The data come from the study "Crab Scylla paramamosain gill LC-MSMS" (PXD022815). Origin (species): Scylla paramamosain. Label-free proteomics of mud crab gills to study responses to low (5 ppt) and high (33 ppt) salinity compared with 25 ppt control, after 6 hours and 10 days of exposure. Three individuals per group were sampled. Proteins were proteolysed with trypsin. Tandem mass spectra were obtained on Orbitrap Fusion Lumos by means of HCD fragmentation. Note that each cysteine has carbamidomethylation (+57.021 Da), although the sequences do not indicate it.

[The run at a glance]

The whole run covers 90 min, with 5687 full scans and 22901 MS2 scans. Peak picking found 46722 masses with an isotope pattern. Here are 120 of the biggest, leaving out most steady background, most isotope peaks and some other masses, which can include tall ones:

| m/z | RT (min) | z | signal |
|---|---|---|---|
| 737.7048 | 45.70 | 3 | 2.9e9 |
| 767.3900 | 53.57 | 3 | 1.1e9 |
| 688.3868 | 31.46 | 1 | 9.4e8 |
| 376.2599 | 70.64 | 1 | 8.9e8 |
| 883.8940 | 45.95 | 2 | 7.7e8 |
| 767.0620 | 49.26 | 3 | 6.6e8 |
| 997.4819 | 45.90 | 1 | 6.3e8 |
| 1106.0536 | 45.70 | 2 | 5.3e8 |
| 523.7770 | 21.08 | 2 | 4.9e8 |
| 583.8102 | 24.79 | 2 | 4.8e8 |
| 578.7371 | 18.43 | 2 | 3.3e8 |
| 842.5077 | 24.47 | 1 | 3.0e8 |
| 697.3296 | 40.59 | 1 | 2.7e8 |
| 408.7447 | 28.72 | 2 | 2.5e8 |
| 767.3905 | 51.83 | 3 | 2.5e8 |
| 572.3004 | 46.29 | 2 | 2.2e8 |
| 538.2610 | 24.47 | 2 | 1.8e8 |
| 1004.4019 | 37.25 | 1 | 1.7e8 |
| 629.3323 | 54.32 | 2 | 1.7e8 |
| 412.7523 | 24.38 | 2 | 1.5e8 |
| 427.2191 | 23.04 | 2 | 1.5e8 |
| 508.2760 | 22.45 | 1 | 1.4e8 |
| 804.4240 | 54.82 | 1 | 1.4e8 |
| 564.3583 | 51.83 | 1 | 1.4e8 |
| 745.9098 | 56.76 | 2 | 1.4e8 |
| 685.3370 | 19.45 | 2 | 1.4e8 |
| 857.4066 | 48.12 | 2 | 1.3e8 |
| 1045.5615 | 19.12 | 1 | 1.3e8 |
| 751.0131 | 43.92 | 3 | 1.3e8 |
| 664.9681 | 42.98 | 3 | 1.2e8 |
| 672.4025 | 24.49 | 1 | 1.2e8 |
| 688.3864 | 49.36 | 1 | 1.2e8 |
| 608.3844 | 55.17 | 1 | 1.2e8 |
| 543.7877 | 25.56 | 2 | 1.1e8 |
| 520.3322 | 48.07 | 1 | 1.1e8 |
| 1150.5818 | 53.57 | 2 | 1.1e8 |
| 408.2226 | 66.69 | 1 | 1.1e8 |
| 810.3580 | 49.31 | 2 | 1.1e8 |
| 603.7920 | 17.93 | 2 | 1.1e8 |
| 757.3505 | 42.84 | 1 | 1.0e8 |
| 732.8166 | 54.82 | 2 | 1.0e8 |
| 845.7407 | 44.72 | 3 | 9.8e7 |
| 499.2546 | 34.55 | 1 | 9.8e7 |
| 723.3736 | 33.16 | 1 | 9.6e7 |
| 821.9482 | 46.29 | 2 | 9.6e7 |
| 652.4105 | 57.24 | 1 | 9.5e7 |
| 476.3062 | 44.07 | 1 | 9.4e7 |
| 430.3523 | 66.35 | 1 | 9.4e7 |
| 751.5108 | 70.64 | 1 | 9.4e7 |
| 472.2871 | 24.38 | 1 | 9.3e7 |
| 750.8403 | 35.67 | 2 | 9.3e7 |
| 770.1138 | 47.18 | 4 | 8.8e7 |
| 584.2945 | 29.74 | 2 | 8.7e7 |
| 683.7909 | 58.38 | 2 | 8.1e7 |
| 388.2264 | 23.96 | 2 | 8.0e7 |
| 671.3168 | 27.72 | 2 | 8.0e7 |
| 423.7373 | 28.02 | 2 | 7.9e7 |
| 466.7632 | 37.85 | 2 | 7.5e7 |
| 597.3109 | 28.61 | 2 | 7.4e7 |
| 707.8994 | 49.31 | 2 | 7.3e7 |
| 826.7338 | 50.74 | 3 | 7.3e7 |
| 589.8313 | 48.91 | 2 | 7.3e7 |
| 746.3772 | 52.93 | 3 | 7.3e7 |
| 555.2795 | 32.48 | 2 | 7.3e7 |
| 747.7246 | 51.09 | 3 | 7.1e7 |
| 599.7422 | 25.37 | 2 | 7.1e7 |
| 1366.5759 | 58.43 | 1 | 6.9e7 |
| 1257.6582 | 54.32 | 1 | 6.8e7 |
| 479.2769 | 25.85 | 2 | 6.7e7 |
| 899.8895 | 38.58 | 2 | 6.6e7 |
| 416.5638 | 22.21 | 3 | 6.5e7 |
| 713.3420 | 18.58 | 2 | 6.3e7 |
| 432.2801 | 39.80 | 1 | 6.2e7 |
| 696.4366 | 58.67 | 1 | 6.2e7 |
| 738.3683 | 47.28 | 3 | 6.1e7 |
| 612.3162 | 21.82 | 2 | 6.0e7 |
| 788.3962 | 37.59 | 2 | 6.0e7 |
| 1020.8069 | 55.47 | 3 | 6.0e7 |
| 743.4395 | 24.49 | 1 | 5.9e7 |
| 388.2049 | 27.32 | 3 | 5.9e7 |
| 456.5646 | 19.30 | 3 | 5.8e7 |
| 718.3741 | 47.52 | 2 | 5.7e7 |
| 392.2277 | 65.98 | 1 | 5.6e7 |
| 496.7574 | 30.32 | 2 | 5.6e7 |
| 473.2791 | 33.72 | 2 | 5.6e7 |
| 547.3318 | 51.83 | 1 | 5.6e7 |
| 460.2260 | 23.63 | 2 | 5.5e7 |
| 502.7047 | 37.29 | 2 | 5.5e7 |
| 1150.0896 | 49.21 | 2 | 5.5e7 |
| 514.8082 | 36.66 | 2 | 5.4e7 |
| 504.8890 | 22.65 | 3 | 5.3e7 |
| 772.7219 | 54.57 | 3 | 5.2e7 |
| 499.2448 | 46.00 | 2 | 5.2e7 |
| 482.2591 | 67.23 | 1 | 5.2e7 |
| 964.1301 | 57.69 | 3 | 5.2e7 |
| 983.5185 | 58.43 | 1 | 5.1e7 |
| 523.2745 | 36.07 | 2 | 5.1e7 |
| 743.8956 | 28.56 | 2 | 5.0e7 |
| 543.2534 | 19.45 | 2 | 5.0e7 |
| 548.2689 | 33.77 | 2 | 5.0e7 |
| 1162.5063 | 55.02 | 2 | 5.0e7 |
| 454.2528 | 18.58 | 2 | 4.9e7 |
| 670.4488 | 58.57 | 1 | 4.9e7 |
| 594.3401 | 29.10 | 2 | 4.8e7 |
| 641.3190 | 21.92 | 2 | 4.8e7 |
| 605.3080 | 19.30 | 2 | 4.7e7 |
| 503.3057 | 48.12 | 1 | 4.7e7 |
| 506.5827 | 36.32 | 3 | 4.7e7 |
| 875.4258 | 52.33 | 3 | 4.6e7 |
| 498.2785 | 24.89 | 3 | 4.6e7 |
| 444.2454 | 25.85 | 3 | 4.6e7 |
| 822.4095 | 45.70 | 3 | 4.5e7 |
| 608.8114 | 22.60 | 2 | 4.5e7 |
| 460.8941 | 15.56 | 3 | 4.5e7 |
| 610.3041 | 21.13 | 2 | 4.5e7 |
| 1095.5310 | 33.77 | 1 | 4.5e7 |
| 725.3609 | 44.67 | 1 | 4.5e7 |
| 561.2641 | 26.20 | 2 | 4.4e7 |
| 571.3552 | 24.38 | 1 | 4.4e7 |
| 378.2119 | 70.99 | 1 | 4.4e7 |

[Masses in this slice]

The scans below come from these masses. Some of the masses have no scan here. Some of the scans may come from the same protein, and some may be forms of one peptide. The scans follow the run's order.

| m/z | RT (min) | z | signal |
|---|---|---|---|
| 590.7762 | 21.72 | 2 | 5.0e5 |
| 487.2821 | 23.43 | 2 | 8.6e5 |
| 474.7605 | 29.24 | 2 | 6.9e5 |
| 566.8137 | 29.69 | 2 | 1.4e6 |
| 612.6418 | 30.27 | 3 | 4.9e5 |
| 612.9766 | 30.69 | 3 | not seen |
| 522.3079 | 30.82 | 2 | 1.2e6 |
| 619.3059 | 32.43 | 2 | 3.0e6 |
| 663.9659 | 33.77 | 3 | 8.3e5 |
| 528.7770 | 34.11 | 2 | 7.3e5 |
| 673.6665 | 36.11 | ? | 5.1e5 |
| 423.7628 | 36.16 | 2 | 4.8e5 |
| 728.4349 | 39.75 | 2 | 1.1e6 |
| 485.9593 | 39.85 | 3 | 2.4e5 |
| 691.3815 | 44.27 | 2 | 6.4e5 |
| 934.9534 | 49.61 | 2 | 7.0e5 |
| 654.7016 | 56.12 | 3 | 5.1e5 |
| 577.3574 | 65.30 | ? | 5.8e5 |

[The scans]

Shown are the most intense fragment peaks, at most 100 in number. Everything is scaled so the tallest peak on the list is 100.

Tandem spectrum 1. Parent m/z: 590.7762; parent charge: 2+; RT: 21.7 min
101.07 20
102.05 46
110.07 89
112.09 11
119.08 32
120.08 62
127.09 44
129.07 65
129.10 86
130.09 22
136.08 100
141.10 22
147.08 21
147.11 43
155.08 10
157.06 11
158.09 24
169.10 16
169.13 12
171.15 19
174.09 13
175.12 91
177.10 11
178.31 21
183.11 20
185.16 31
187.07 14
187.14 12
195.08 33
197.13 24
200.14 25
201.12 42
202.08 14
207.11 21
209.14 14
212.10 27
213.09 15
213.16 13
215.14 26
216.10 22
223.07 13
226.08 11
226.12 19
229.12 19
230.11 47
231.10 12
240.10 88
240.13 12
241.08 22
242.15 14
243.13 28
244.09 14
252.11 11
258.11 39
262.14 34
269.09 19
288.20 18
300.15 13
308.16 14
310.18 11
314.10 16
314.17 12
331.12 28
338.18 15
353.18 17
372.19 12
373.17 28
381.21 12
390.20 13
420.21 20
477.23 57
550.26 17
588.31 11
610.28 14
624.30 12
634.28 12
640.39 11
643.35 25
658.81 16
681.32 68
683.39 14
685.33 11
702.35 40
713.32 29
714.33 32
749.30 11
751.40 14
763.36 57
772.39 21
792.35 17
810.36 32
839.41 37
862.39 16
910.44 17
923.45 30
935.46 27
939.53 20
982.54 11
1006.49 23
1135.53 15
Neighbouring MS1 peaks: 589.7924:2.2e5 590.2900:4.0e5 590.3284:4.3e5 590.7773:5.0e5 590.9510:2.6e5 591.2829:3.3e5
Peaks accounted for:
mz,ion
147.11,y1 +K
262.14,y2 +D
390.20,y3 +Q
477.23,y4 +S
624.30,y5 +F
681.32,y6 +G
810.36,y7 +E
923.45,y8 +L
258.11,b2 +EQ
129.10,y1-H2O
130.09,y1-NH3
372.19,y3-H2O
373.17,y3-NH3
792.35,y7-H2O
240.10,b2-H2O
241.08,b2-NH3
353.18,b3-H2O
102.05,a1
230.11,a2
300.15,internal-LEG
331.12,internal-SQD
101.07,imm. Q
120.08,imm. F
Proposed sequence: EQLEGFSQDK - 99%
Protein: Thymosin beta (D2DSQ2)

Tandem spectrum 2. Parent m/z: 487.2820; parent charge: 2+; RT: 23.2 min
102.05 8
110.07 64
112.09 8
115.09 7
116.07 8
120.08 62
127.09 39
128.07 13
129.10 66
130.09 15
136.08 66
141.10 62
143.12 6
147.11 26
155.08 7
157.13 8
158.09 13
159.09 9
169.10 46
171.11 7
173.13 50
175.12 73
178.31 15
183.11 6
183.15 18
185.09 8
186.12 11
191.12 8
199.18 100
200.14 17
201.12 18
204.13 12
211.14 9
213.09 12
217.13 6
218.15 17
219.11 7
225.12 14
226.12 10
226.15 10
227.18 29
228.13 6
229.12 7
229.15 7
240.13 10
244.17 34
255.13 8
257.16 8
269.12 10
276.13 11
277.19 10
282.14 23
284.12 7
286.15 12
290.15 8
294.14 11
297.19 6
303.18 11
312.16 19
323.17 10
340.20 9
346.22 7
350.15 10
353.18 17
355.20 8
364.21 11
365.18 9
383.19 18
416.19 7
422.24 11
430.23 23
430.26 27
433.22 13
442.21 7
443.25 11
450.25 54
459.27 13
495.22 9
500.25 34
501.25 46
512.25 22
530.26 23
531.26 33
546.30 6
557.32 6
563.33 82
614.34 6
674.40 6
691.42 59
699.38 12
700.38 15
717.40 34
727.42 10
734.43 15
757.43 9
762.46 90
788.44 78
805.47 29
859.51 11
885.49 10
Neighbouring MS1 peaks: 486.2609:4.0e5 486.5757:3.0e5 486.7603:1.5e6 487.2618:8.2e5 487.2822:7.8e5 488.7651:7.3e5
Peaks accounted for:
mz,ion
175.12,y1 +R
303.18,y2 +Q
450.25,y3 +F
563.33,y4 +I
691.42,y5 +K
346.22,y5 2+
762.46,y6 +A
859.51,y7 +P
430.26,y7 2+
158.09,y1-NH3
286.15,y2-NH3
433.22,y3-NH3
546.30,y4-NH3
674.40,y5-NH3
297.19,internal-PAK
112.09,imm. R-NH3
120.08,imm. F
Proposed sequence: [+43.0058]-APAKIFQR - 65%; alternatively APAK[+43.0058]IFQR - 25%
Localization is not certain.
Protein: Large ribosomal subunit protein uL13 (O3P69_018424, A0AAW0T107)

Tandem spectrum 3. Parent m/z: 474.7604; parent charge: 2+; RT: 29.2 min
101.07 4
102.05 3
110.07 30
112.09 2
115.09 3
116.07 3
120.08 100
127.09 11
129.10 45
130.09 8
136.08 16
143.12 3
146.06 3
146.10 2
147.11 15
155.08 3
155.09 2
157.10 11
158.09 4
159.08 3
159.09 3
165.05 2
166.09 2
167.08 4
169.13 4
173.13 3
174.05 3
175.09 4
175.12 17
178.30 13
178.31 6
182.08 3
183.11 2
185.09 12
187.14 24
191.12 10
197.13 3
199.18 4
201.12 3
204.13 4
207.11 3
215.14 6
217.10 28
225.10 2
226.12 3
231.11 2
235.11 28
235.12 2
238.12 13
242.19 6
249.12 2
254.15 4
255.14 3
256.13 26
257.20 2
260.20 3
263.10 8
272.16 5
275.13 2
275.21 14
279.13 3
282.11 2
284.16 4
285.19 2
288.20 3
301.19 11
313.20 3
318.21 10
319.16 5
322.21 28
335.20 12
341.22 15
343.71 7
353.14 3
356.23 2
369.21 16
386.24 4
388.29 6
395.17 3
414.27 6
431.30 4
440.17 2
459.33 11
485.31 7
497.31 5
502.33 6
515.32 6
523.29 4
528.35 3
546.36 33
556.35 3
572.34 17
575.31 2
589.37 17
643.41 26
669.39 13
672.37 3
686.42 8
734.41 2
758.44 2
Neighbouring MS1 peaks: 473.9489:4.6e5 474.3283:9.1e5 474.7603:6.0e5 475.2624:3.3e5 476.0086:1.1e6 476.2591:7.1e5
Peaks accounted for:
mz,ion
147.11,y1 +K
318.21,y2 +K[+43.0058]
431.30,y3 +L
502.33,y4 +A
589.37,y5 +S
686.42,y6 +P
343.71,y6 2+
263.10,b2 +FD
129.10,y1-H2O
130.09,y1-NH3
301.19,y2-NH3
414.27,y3-NH3
485.31,y4-NH3
572.34,y5-NH3
669.39,y6-NH3
335.20,y6-NH3 2+
235.11,a2
238.12,internal-PSA-H2O
254.15,internal-SAL-H2O
256.13,internal-PSA
272.16,internal-SAL
356.23,internal-ALK[+43.0058]
369.21,internal-PSAL
120.08,imm. F
Proposed sequence: FDPSALK[+43.0058]K - 75%; alternatively [+43.0058]-FDPSALKK - 10%
Localization is not certain.
Protein: Thymosin beta (D2DSQ2)

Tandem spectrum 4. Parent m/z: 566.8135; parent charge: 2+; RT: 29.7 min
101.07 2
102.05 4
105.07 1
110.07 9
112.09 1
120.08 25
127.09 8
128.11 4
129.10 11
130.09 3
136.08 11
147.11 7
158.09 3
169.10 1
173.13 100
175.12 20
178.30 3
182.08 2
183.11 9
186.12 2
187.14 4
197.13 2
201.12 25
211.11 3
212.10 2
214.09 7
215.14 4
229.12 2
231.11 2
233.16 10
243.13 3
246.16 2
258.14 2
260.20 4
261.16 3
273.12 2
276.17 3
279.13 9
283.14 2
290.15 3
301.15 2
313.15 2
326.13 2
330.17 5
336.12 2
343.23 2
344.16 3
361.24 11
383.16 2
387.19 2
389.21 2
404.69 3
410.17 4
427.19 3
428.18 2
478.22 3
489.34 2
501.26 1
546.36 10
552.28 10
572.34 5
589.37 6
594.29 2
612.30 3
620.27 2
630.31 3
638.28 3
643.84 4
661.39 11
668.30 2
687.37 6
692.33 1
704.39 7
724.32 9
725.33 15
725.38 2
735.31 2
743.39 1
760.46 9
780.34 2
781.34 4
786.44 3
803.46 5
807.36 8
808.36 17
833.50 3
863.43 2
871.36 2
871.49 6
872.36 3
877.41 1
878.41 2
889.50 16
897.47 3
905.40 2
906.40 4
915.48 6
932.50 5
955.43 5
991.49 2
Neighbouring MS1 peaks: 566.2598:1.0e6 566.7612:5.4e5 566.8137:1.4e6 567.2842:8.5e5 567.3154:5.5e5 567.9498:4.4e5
Peaks accounted for:
mz,ion
147.11,y1 +K
260.20,y2 +I
361.24,y3 +T
589.37,y5 +GK[+43.0058]
704.39,y6 +D
803.46,y7 +V
932.50,y8 +E
201.12,b2 +SI
330.17,b3 +E
129.10,y1-H2O
130.09,y1-NH3
343.23,y3-H2O
572.34,y5-NH3
687.37,y6-NH3
786.44,y7-NH3
915.48,y8-NH3
183.11,b2-H2O
173.13,a2
344.16,internal-DGK[+43.0058]
102.05,imm. E
Proposed sequence: SIEVDGK[+43.0058]TIK - 85%
Protein: RAB11a member RAS oncogene family (D2DSG6)

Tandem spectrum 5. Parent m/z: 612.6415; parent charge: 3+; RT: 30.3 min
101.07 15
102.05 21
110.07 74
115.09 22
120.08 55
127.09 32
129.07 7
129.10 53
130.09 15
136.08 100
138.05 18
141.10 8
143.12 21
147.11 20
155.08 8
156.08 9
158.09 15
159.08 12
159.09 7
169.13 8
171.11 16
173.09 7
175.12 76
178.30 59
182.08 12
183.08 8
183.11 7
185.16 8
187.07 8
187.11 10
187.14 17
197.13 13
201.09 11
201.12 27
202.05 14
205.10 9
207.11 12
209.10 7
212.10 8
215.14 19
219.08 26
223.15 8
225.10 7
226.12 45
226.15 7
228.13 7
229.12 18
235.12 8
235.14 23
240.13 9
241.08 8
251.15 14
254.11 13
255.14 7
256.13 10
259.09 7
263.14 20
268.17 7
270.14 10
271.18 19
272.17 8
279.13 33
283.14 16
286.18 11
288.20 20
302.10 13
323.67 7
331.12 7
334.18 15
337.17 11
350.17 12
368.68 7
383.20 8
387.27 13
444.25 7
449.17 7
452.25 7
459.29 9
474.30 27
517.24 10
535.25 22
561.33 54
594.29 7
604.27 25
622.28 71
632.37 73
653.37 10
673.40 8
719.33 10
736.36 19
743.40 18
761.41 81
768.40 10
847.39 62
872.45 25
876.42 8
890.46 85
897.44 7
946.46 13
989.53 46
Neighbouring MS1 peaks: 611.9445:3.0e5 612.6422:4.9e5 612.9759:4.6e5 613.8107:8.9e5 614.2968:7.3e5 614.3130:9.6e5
Peaks accounted for:
mz,ion
175.12,y1 +R
288.20,y2 +L
387.27,y3 +V
474.30,y4 +S
561.33,y5 +S
632.37,y6 +A
761.41,y7 +E
890.46,y8 +E
989.53,y9 +V
535.25,b5
622.28,b6 +S
719.33,b7 +P
847.39,b8 +Q
946.46,b9 +V
158.09,y1-NH3
271.18,y2-NH3
743.40,y7-H2O
872.45,y8-H2O
517.24,b5-H2O
604.27,b6-H2O
594.29,a6
129.07,internal-GA
159.08,internal-AS
173.09,internal-EA-CO
183.08,internal-EA-H2O
187.07,internal-AD
187.11,internal-SV
201.09,internal-EA
201.12,internal-VE-CO
226.12,internal-PQ
228.13,internal-QV
229.12,internal-VE
241.08,internal-EE-H2O
259.09,internal-EE
331.12,internal-GADS
101.07,imm. Q
102.05,imm. E
136.08,imm. Y
Proposed sequence: KYGADSPQVEEASSVLR - 99%
Protein: Renin receptor (O3P69_009574, A0AAW0SW69)

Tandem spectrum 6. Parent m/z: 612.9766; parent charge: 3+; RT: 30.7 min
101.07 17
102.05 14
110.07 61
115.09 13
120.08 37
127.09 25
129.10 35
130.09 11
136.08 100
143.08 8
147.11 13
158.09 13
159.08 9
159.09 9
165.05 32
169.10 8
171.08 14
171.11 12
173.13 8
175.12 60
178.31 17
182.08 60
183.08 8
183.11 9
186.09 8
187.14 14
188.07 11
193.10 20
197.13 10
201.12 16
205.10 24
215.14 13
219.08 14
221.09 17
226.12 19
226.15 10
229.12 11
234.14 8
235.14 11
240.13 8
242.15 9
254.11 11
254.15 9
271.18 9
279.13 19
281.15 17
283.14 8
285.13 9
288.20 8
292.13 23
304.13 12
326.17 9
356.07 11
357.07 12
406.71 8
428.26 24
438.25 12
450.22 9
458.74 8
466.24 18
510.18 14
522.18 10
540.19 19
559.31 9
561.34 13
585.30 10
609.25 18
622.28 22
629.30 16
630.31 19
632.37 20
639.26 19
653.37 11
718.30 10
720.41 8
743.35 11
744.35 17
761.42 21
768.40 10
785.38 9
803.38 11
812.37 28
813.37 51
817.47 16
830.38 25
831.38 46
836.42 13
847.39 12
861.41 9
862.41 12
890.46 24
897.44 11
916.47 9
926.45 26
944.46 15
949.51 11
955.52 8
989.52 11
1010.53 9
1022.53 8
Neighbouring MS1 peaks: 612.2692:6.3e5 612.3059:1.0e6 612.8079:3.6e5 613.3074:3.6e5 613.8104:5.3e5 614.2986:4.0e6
Peaks accounted for:
mz,ion
175.12,y1 +R
288.20,y2 +L
561.34,y5 +SSV
632.37,y6 +A
761.42,y7 +E
890.46,y8 +E
989.52,y9 +V
622.28,b6
847.39,b8 +PQ
158.09,y1-NH3
271.18,y2-NH3
292.13,internal-YGA
101.07,imm. Q
102.05,imm. E
136.08,imm. Y
Proposed sequence: KYGADSPQVEEASSVLR at M+1 - 99%
Protein: Renin receptor (O3P69_009574, A0AAW0SW69)

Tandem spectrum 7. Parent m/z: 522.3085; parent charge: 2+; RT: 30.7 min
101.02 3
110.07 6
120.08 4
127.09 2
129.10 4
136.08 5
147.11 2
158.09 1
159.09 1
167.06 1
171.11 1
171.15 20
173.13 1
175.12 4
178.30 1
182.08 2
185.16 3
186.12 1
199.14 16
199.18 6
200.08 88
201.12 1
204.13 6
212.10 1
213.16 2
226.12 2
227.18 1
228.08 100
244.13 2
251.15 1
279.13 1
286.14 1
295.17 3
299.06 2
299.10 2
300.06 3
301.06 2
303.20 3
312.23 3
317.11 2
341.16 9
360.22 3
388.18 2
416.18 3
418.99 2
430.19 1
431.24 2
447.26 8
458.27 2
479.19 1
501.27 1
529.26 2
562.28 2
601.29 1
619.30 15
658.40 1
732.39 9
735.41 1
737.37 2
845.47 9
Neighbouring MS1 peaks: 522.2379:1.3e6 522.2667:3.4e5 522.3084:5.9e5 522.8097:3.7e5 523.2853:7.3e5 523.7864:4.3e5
Peaks accounted for:
mz,ion
147.11,y1 +K
204.13,y2 +G
303.20,y3 +V
360.22,y4 +G
447.26,y5 +S
562.28,y6 +D
619.30,y7 +G
732.39,y8 +I
845.47,y9 +L
199.14,b2 +VV
312.23,b3 +L
129.10,y1-H2O
186.12,y2-H2O
601.29,y7-H2O
171.15,a2
226.12,internal-SGV-H2O
244.13,internal-SGV
286.14,internal-IGD
317.11,internal-GDSG
Proposed sequence: VVLIGDSGVGK - 99%
Protein: RAB11a member RAS oncogene family (D2DSG6)

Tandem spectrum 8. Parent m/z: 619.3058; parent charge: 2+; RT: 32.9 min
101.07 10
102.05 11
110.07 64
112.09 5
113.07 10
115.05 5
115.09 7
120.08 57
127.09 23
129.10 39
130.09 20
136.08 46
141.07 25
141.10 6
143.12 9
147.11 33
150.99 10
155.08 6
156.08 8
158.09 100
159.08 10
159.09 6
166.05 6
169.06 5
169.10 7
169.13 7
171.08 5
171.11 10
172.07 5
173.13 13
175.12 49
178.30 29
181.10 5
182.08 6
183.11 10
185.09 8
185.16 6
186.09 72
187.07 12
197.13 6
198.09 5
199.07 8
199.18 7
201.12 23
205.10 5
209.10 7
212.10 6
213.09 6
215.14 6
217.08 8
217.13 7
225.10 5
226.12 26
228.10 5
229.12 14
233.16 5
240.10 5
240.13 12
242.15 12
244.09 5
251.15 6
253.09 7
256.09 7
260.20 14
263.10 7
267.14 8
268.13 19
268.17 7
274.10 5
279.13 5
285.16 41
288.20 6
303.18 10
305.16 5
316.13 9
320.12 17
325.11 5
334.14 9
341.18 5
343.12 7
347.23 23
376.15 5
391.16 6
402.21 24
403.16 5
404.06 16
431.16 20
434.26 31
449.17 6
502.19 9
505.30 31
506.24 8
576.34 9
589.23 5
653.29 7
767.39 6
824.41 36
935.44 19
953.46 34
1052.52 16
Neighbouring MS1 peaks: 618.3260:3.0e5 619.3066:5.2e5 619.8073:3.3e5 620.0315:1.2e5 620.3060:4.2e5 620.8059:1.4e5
Peaks accounted for:
mz,ion
147.11,y1 +K
260.20,y2 +L
347.23,y3 +S
434.26,y4 +S
505.30,y5 +A
767.39,y7 +FD
824.41,y8 +G
953.46,y9 +E
1052.52,y10 +V
186.09,b2 +NA
285.16,b3 +V
129.10,y1-H2O
130.09,y1-NH3
935.44,y9-H2O
169.06,b2-NH3
267.14,b3-H2O
268.13,b3-NH3
158.09,a2
256.09,internal-DAS-H2O
274.10,internal-DAS
316.13,internal-EGF-H2O
320.12,internal-GFD
334.14,internal-EGF
391.16,internal-GFDA
449.17,internal-EGFD
102.05,imm. E
120.08,imm. F
Proposed sequence: NAVEGFDASSLK - 99%
Protein: Thymosin beta (D2DSQ2)

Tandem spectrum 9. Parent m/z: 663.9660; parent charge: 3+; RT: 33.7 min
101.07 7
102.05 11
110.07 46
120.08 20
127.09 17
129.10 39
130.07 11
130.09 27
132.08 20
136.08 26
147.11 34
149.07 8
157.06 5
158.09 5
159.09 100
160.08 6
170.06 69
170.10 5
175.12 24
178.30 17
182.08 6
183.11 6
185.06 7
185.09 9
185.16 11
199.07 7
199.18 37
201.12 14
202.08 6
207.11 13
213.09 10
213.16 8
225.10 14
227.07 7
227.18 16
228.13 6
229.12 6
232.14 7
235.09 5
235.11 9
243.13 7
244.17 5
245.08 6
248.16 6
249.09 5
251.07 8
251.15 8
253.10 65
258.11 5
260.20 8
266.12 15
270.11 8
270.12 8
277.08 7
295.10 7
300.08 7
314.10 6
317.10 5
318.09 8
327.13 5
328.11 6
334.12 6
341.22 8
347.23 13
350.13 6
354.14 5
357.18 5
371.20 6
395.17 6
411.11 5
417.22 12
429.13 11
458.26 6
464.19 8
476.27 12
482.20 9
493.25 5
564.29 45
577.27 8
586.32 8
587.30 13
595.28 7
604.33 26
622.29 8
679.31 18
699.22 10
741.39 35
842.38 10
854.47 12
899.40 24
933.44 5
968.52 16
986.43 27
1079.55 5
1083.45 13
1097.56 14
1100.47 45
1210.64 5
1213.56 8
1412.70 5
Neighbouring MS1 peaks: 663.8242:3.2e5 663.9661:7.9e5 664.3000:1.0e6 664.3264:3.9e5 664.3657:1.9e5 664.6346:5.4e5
Peaks accounted for:
mz,ion
147.11,y1 +K
260.20,y2 +L
347.23,y3 +S
476.27,y4 +E
604.33,y5 +Q
741.39,y6 +H
371.20,y6 2+
854.47,y7 +L
968.52,y8 +N
1097.56,y9 +E
1210.64,y10 +L
1412.70,y12 +SD
334.12,b2 +WM[+15.9949]
129.10,y1-H2O
130.09,y1-NH3
458.26,y4-H2O
586.32,y5-H2O
587.30,y5-NH3
1079.55,y9-H2O
270.12,b2-CH4SO
300.08,internal-DSD-H2O
318.09,internal-DSD
357.18,internal-LEN
395.17,internal-HQE
482.20,internal-HQES
493.25,internal-NLHQ
101.07,imm. Q
102.05,imm. E
110.07,imm. H
159.09,imm. W
Proposed sequence: WM[+15.9949]EDSDLENLHQESLK - 99%
Protein: legumain (O3P69_015146, A0AAW0T2Z2)

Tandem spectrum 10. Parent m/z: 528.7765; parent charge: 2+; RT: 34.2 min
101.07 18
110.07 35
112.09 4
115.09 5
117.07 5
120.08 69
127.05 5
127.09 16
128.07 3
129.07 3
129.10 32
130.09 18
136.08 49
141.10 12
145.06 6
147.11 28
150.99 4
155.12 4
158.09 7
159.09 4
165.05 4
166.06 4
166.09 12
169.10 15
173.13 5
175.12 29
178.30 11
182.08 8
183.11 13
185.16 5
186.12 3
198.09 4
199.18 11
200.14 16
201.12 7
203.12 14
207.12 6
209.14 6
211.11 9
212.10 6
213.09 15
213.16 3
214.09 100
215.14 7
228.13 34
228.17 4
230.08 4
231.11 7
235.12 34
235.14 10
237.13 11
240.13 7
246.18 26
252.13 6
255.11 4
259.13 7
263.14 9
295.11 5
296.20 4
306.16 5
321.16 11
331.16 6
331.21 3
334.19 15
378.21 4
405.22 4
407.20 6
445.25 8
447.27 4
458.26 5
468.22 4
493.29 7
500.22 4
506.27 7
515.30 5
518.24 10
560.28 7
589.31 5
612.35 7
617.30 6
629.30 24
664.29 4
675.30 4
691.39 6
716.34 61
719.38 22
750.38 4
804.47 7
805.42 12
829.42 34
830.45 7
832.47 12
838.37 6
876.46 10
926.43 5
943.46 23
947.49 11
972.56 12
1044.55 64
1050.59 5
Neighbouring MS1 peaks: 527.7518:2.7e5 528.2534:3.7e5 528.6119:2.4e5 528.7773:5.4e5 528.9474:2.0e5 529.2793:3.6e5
Peaks accounted for:
mz,ion
175.12,y1 +R
629.30,y5
716.34,y6 +S
829.42,y7 +I
943.46,y8 +N
228.13,b2 +IN
158.09,y1-NH3
321.16,y2-NH3
468.22,y3-NH3
926.43,y8-NH3
211.11,b2-NH3
200.14,a2
112.09,imm. R-NH3
120.08,imm. F
136.08,imm. Y
Proposed sequence: INISGSFYR - 99%
Protein: Large ribosomal subunit protein uL13 (O3P69_018424, A0AAW0T107)

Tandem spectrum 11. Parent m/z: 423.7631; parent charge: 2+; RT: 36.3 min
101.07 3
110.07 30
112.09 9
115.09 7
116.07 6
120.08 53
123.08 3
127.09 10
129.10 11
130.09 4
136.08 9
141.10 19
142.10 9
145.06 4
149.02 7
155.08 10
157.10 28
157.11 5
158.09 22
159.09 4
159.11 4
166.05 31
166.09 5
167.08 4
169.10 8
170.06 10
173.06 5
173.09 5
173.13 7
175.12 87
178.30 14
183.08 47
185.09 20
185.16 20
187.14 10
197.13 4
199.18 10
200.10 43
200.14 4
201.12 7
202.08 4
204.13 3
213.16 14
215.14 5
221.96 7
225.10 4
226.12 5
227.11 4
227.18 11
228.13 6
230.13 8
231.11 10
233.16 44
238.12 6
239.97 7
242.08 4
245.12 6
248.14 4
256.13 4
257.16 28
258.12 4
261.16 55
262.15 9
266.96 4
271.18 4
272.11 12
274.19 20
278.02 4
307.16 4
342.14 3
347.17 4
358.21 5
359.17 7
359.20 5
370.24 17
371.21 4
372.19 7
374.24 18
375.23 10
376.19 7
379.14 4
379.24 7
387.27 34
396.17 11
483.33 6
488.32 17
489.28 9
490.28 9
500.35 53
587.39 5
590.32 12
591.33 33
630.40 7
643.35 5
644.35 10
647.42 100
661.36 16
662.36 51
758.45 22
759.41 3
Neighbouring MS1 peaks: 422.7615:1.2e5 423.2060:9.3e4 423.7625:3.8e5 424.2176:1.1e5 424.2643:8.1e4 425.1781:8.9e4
Peaks accounted for:
mz,ion
175.12,y1 +R
274.19,y2 +V
387.27,y3 +L
500.35,y4 +L
647.42,y5 +F
200.10,b2 +AQ
347.17,b3 +F
157.11,y1-H2O
158.09,y1-NH3
257.16,y2-NH3
370.24,y3-NH3
483.33,y4-NH3
630.40,y5-NH3
758.45,y6-NH3
183.08,b2-NH3
374.24,internal-FLL
101.07,imm. Q
112.09,imm. R-NH3
120.08,imm. F
Proposed sequence: AQFLLVR - 85%
Protein: legumain (O3P69_015146, A0AAW0T2Z2)

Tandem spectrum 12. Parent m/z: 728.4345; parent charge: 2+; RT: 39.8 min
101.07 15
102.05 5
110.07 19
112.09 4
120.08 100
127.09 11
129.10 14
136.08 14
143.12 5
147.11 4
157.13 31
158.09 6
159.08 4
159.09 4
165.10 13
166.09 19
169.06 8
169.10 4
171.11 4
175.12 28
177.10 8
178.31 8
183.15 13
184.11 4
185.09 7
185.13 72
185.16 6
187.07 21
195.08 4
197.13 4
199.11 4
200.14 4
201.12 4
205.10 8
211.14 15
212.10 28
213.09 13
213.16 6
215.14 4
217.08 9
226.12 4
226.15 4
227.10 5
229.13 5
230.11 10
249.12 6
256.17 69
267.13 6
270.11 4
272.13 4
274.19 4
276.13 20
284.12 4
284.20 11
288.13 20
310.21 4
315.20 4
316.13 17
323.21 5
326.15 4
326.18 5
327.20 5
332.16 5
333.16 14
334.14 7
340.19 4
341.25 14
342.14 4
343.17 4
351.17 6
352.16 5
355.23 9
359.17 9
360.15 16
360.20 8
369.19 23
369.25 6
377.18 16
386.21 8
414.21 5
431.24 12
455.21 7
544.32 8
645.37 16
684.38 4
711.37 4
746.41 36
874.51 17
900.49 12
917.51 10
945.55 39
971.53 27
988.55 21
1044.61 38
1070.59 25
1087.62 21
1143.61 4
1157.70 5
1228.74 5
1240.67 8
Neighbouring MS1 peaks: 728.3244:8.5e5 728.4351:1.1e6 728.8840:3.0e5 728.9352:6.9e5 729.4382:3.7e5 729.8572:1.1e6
Peaks accounted for:
mz,ion
175.12,y1 +R
360.20,y3 +GQ
431.24,y4 +A
544.32,y5 +L
645.37,y6 +T
746.41,y7 +T
917.51,y8 +K[+43.0058]
988.55,y9 +A
1087.62,y10 +V
185.13,b2 +LA
256.17,b3 +A
369.25,b4 +I
158.09,y1-NH3
343.17,y3-NH3
414.21,y4-NH3
900.49,y8-NH3
971.53,y9-NH3
1070.59,y10-NH3
157.13,a2
341.25,a4
284.20,internal-AIV
355.23,internal-AAIV
101.07,imm. Q
112.09,imm. R-NH3
Proposed sequence: LAAIVAK[+43.0058]TTLAGQR - 90%
Protein: Large ribosomal subunit protein uL13 (O3P69_018424, A0AAW0T107)

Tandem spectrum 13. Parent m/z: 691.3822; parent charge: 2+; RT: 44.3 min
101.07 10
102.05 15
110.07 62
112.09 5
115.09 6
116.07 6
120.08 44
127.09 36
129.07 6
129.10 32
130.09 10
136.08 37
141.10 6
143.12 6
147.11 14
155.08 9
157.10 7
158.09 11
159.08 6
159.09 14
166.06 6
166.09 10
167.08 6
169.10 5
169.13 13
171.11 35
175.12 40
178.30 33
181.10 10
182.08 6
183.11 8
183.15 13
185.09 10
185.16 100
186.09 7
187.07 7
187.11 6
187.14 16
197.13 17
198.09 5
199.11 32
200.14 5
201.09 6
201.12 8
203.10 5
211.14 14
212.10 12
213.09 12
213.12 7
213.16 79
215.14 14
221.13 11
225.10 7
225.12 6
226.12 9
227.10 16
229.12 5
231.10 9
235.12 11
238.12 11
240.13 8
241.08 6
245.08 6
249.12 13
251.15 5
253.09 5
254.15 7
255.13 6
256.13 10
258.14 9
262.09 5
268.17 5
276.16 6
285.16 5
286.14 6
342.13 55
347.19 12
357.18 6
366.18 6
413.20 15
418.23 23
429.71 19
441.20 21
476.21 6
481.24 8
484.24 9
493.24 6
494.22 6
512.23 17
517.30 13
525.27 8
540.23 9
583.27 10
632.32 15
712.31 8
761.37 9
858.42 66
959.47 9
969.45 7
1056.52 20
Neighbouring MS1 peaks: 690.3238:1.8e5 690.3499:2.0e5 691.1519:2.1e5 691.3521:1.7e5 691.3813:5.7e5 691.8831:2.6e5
Peaks accounted for:
mz,ion
147.11,y1 +K
276.16,y2 +E
347.19,y3 +A
418.23,y4 +A
517.30,y5 +V
632.32,y6 +D
761.37,y7 +E
858.42,y8 +P
429.71,y8 2+
959.47,y9 +T
1056.52,y10 +P
213.16,b2 +IV
129.10,y1-H2O
130.09,y1-NH3
258.14,y2-H2O
185.16,a2
286.14,internal-DVA
342.13,internal-PED
357.18,internal-DVAA
441.20,internal-PEDV
512.23,internal-PEDVA
540.23,internal-PTPED
583.27,internal-PEDVAA
102.05,imm. E
Proposed sequence: IVLPTPEDVAAEK - 99%
Protein: Thymosin beta (D2DSQ2)

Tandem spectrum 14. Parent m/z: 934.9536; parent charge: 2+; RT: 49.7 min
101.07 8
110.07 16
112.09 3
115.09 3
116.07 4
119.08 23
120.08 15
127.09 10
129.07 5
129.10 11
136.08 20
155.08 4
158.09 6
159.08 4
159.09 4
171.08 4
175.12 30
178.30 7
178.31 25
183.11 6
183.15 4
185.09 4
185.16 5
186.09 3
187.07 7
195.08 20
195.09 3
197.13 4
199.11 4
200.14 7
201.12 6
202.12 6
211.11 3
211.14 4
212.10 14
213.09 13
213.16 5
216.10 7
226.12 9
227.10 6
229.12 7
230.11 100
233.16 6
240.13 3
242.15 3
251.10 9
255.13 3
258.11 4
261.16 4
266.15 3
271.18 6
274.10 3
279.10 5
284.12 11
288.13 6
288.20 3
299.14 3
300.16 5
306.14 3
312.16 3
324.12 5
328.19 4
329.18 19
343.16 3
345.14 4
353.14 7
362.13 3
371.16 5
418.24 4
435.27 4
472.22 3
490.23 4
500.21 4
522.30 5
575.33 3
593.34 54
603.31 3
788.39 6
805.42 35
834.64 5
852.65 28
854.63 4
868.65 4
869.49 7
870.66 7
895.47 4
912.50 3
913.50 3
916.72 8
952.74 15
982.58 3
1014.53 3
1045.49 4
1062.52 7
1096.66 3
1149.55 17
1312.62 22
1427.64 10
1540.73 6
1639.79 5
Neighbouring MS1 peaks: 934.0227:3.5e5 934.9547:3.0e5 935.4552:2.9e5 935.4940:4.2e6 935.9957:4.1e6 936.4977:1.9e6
Peaks accounted for:
mz,ion
175.12,y1 +R
288.20,y2 +L
435.27,y3 +F
522.30,y4 +S
593.34,y5 +A
805.42,y7 +PD
1062.52,y9 +QE
1149.55,y10 +S
1312.62,y11 +Y
1427.64,y12 +D
1540.73,y13 +L
1639.79,y14 +V
230.11,b2 +TQ
329.18,b3 +V
158.09,y1-NH3
271.18,y2-NH3
418.24,y3-NH3
575.33,y5-H2O
788.39,y7-NH3
1045.49,y9-NH3
212.10,b2-H2O
213.09,b2-NH3
312.16,b3-NH3
202.12,a2
159.08,internal-AS
185.16,internal-VL-CO
187.07,internal-DA
199.11,internal-EP-CO
201.12,internal-LD-CO
213.16,internal-VL
216.10,internal-SQ
227.10,internal-EP
229.12,internal-LD
233.16,internal-FL-CO
251.10,internal-YS
258.11,internal-QE
261.16,internal-FL
274.10,internal-DAS
279.10,internal-DY
284.12,internal-PDA
288.13,internal-ASF-H2O
306.14,internal-ASF
328.19,internal-VLD
345.14,internal-SQE
371.16,internal-PDAS
101.07,imm. Q
112.09,imm. R-NH3
120.08,imm. F
136.08,imm. Y
Proposed sequence: TQVLDYSQEPDASFLR - 99%
Protein: Renin receptor (O3P69_009574, A0AAW0SW69)

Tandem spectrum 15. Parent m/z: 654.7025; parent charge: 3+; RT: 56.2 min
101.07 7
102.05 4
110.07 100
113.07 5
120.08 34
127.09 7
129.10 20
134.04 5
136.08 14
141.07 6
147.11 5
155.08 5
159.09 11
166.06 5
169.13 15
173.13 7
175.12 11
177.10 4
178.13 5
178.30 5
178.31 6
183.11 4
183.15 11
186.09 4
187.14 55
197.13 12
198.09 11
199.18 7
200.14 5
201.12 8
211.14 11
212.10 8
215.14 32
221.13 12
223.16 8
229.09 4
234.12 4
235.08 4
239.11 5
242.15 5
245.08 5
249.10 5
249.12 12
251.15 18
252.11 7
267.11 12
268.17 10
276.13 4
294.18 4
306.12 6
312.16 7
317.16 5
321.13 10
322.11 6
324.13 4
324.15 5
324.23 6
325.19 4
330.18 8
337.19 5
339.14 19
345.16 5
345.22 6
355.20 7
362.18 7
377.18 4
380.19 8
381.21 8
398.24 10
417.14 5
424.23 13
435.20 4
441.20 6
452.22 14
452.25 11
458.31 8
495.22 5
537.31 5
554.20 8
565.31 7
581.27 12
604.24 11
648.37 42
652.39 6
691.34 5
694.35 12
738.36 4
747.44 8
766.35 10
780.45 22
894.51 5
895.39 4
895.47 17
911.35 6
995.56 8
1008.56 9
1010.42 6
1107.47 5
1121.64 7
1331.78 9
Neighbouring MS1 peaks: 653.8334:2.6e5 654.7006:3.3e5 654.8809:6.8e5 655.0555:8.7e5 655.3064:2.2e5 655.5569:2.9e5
Peaks accounted for:
mz,ion
175.12,y1 +R
345.22,y3 +LG
458.31,y4 +L
652.39,y6 +GH
780.45,y8 +GA
895.47,y9 +D
1008.56,y10 +I
1121.64,y11 +L
1331.78,y13 +PI
141.07,b1 +[+43.0058]-P
198.09,b2 +G
345.16,b3 +F
113.07,a1
317.16,a3
186.09,internal-GAG
324.23,internal-PIL
110.07,imm. H
120.08,imm. F
Proposed sequence: [+43.0058]-PGFSAKPILIDGAGHLLGR - 65%
Protein: Large ribosomal subunit protein uL13 (O3P69_018424, A0AAW0T107), if the peptide is right

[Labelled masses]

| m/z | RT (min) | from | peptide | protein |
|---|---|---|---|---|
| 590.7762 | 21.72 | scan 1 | EQLEGFSQDK | Thymosin beta (D2DSQ2) |
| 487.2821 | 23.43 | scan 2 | [+43.0058]-APAKIFQR (site uncertain) | Large ribosomal subunit protein uL13 (A0AAW0T107) |
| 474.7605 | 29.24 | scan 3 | FDPSALK[+43.0058]K (site uncertain) | Thymosin beta (D2DSQ2) |
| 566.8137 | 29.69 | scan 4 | SIEVDGK[+43.0058]TIK | RAB11a member RAS oncogene family (D2DSG6) |
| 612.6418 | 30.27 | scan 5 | KYGADSPQVEEASSVLR | Renin receptor (A0AAW0SW69) |
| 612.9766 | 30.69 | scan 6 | KYGADSPQVEEASSVLR at M+1 | Renin receptor (A0AAW0SW69) |
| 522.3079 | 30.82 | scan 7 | VVLIGDSGVGK | RAB11a member RAS oncogene family (D2DSG6) |
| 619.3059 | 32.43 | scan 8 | NAVEGFDASSLK | Thymosin beta (D2DSQ2) |
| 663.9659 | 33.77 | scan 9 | WM[+15.9949]EDSDLENLHQESLK | legumain (A0AAW0T2Z2) |
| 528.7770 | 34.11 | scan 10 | INISGSFYR | Large ribosomal subunit protein uL13 (A0AAW0T107) |
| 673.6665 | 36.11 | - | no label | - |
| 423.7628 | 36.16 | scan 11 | AQFLLVR | legumain (A0AAW0T2Z2) |
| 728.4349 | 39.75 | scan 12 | LAAIVAK[+43.0058]TTLAGQR | Large ribosomal subunit protein uL13 (A0AAW0T107) |
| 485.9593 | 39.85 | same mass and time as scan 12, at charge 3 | LAAIVAK[+43.0058]TTLAGQR | Large ribosomal subunit protein uL13 (A0AAW0T107) |
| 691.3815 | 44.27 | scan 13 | IVLPTPEDVAAEK | Thymosin beta (D2DSQ2) |
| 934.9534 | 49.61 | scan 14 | TQVLDYSQEPDASFLR | Renin receptor (A0AAW0SW69) |
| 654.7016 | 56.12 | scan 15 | [+43.0058]-PGFSAKPILIDGAGHLLGR (uncertain) | Large ribosomal subunit protein uL13 (A0AAW0T107), if the peptide is right |
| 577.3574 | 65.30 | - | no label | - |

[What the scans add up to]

- Scans 1, 3, 8 and 13: 4 peptides of Thymosin beta (D2DSQ2). These scans cover residues 19-28, 76-88, 95-106 and 138-145 of its 166 residues.
- Scans 2, 10 and 12: 3 peptides of Large ribosomal subunit protein uL13 (O3P69_018424, A0AAW0T107). These scans cover residues 21-34, 43-51 and 77-84 of its 206 residues. Scan 15 may belong here too.
- Scans 4 and 7: 2 peptides of RAB11a member RAS oncogene family (D2DSG6). These scans cover residues 14-24 and 52-61 of its 91 residues.
- Scans 5, 6 and 14: 2 peptides of Renin receptor (O3P69_009574, A0AAW0SW69). These scans cover residues 146-161 and 200-216 of its 349 residues.
- Scans 9 and 11: 2 peptides of legumain (O3P69_015146, A0AAW0T2Z2). These scans cover residues 241-263 of its 448 residues.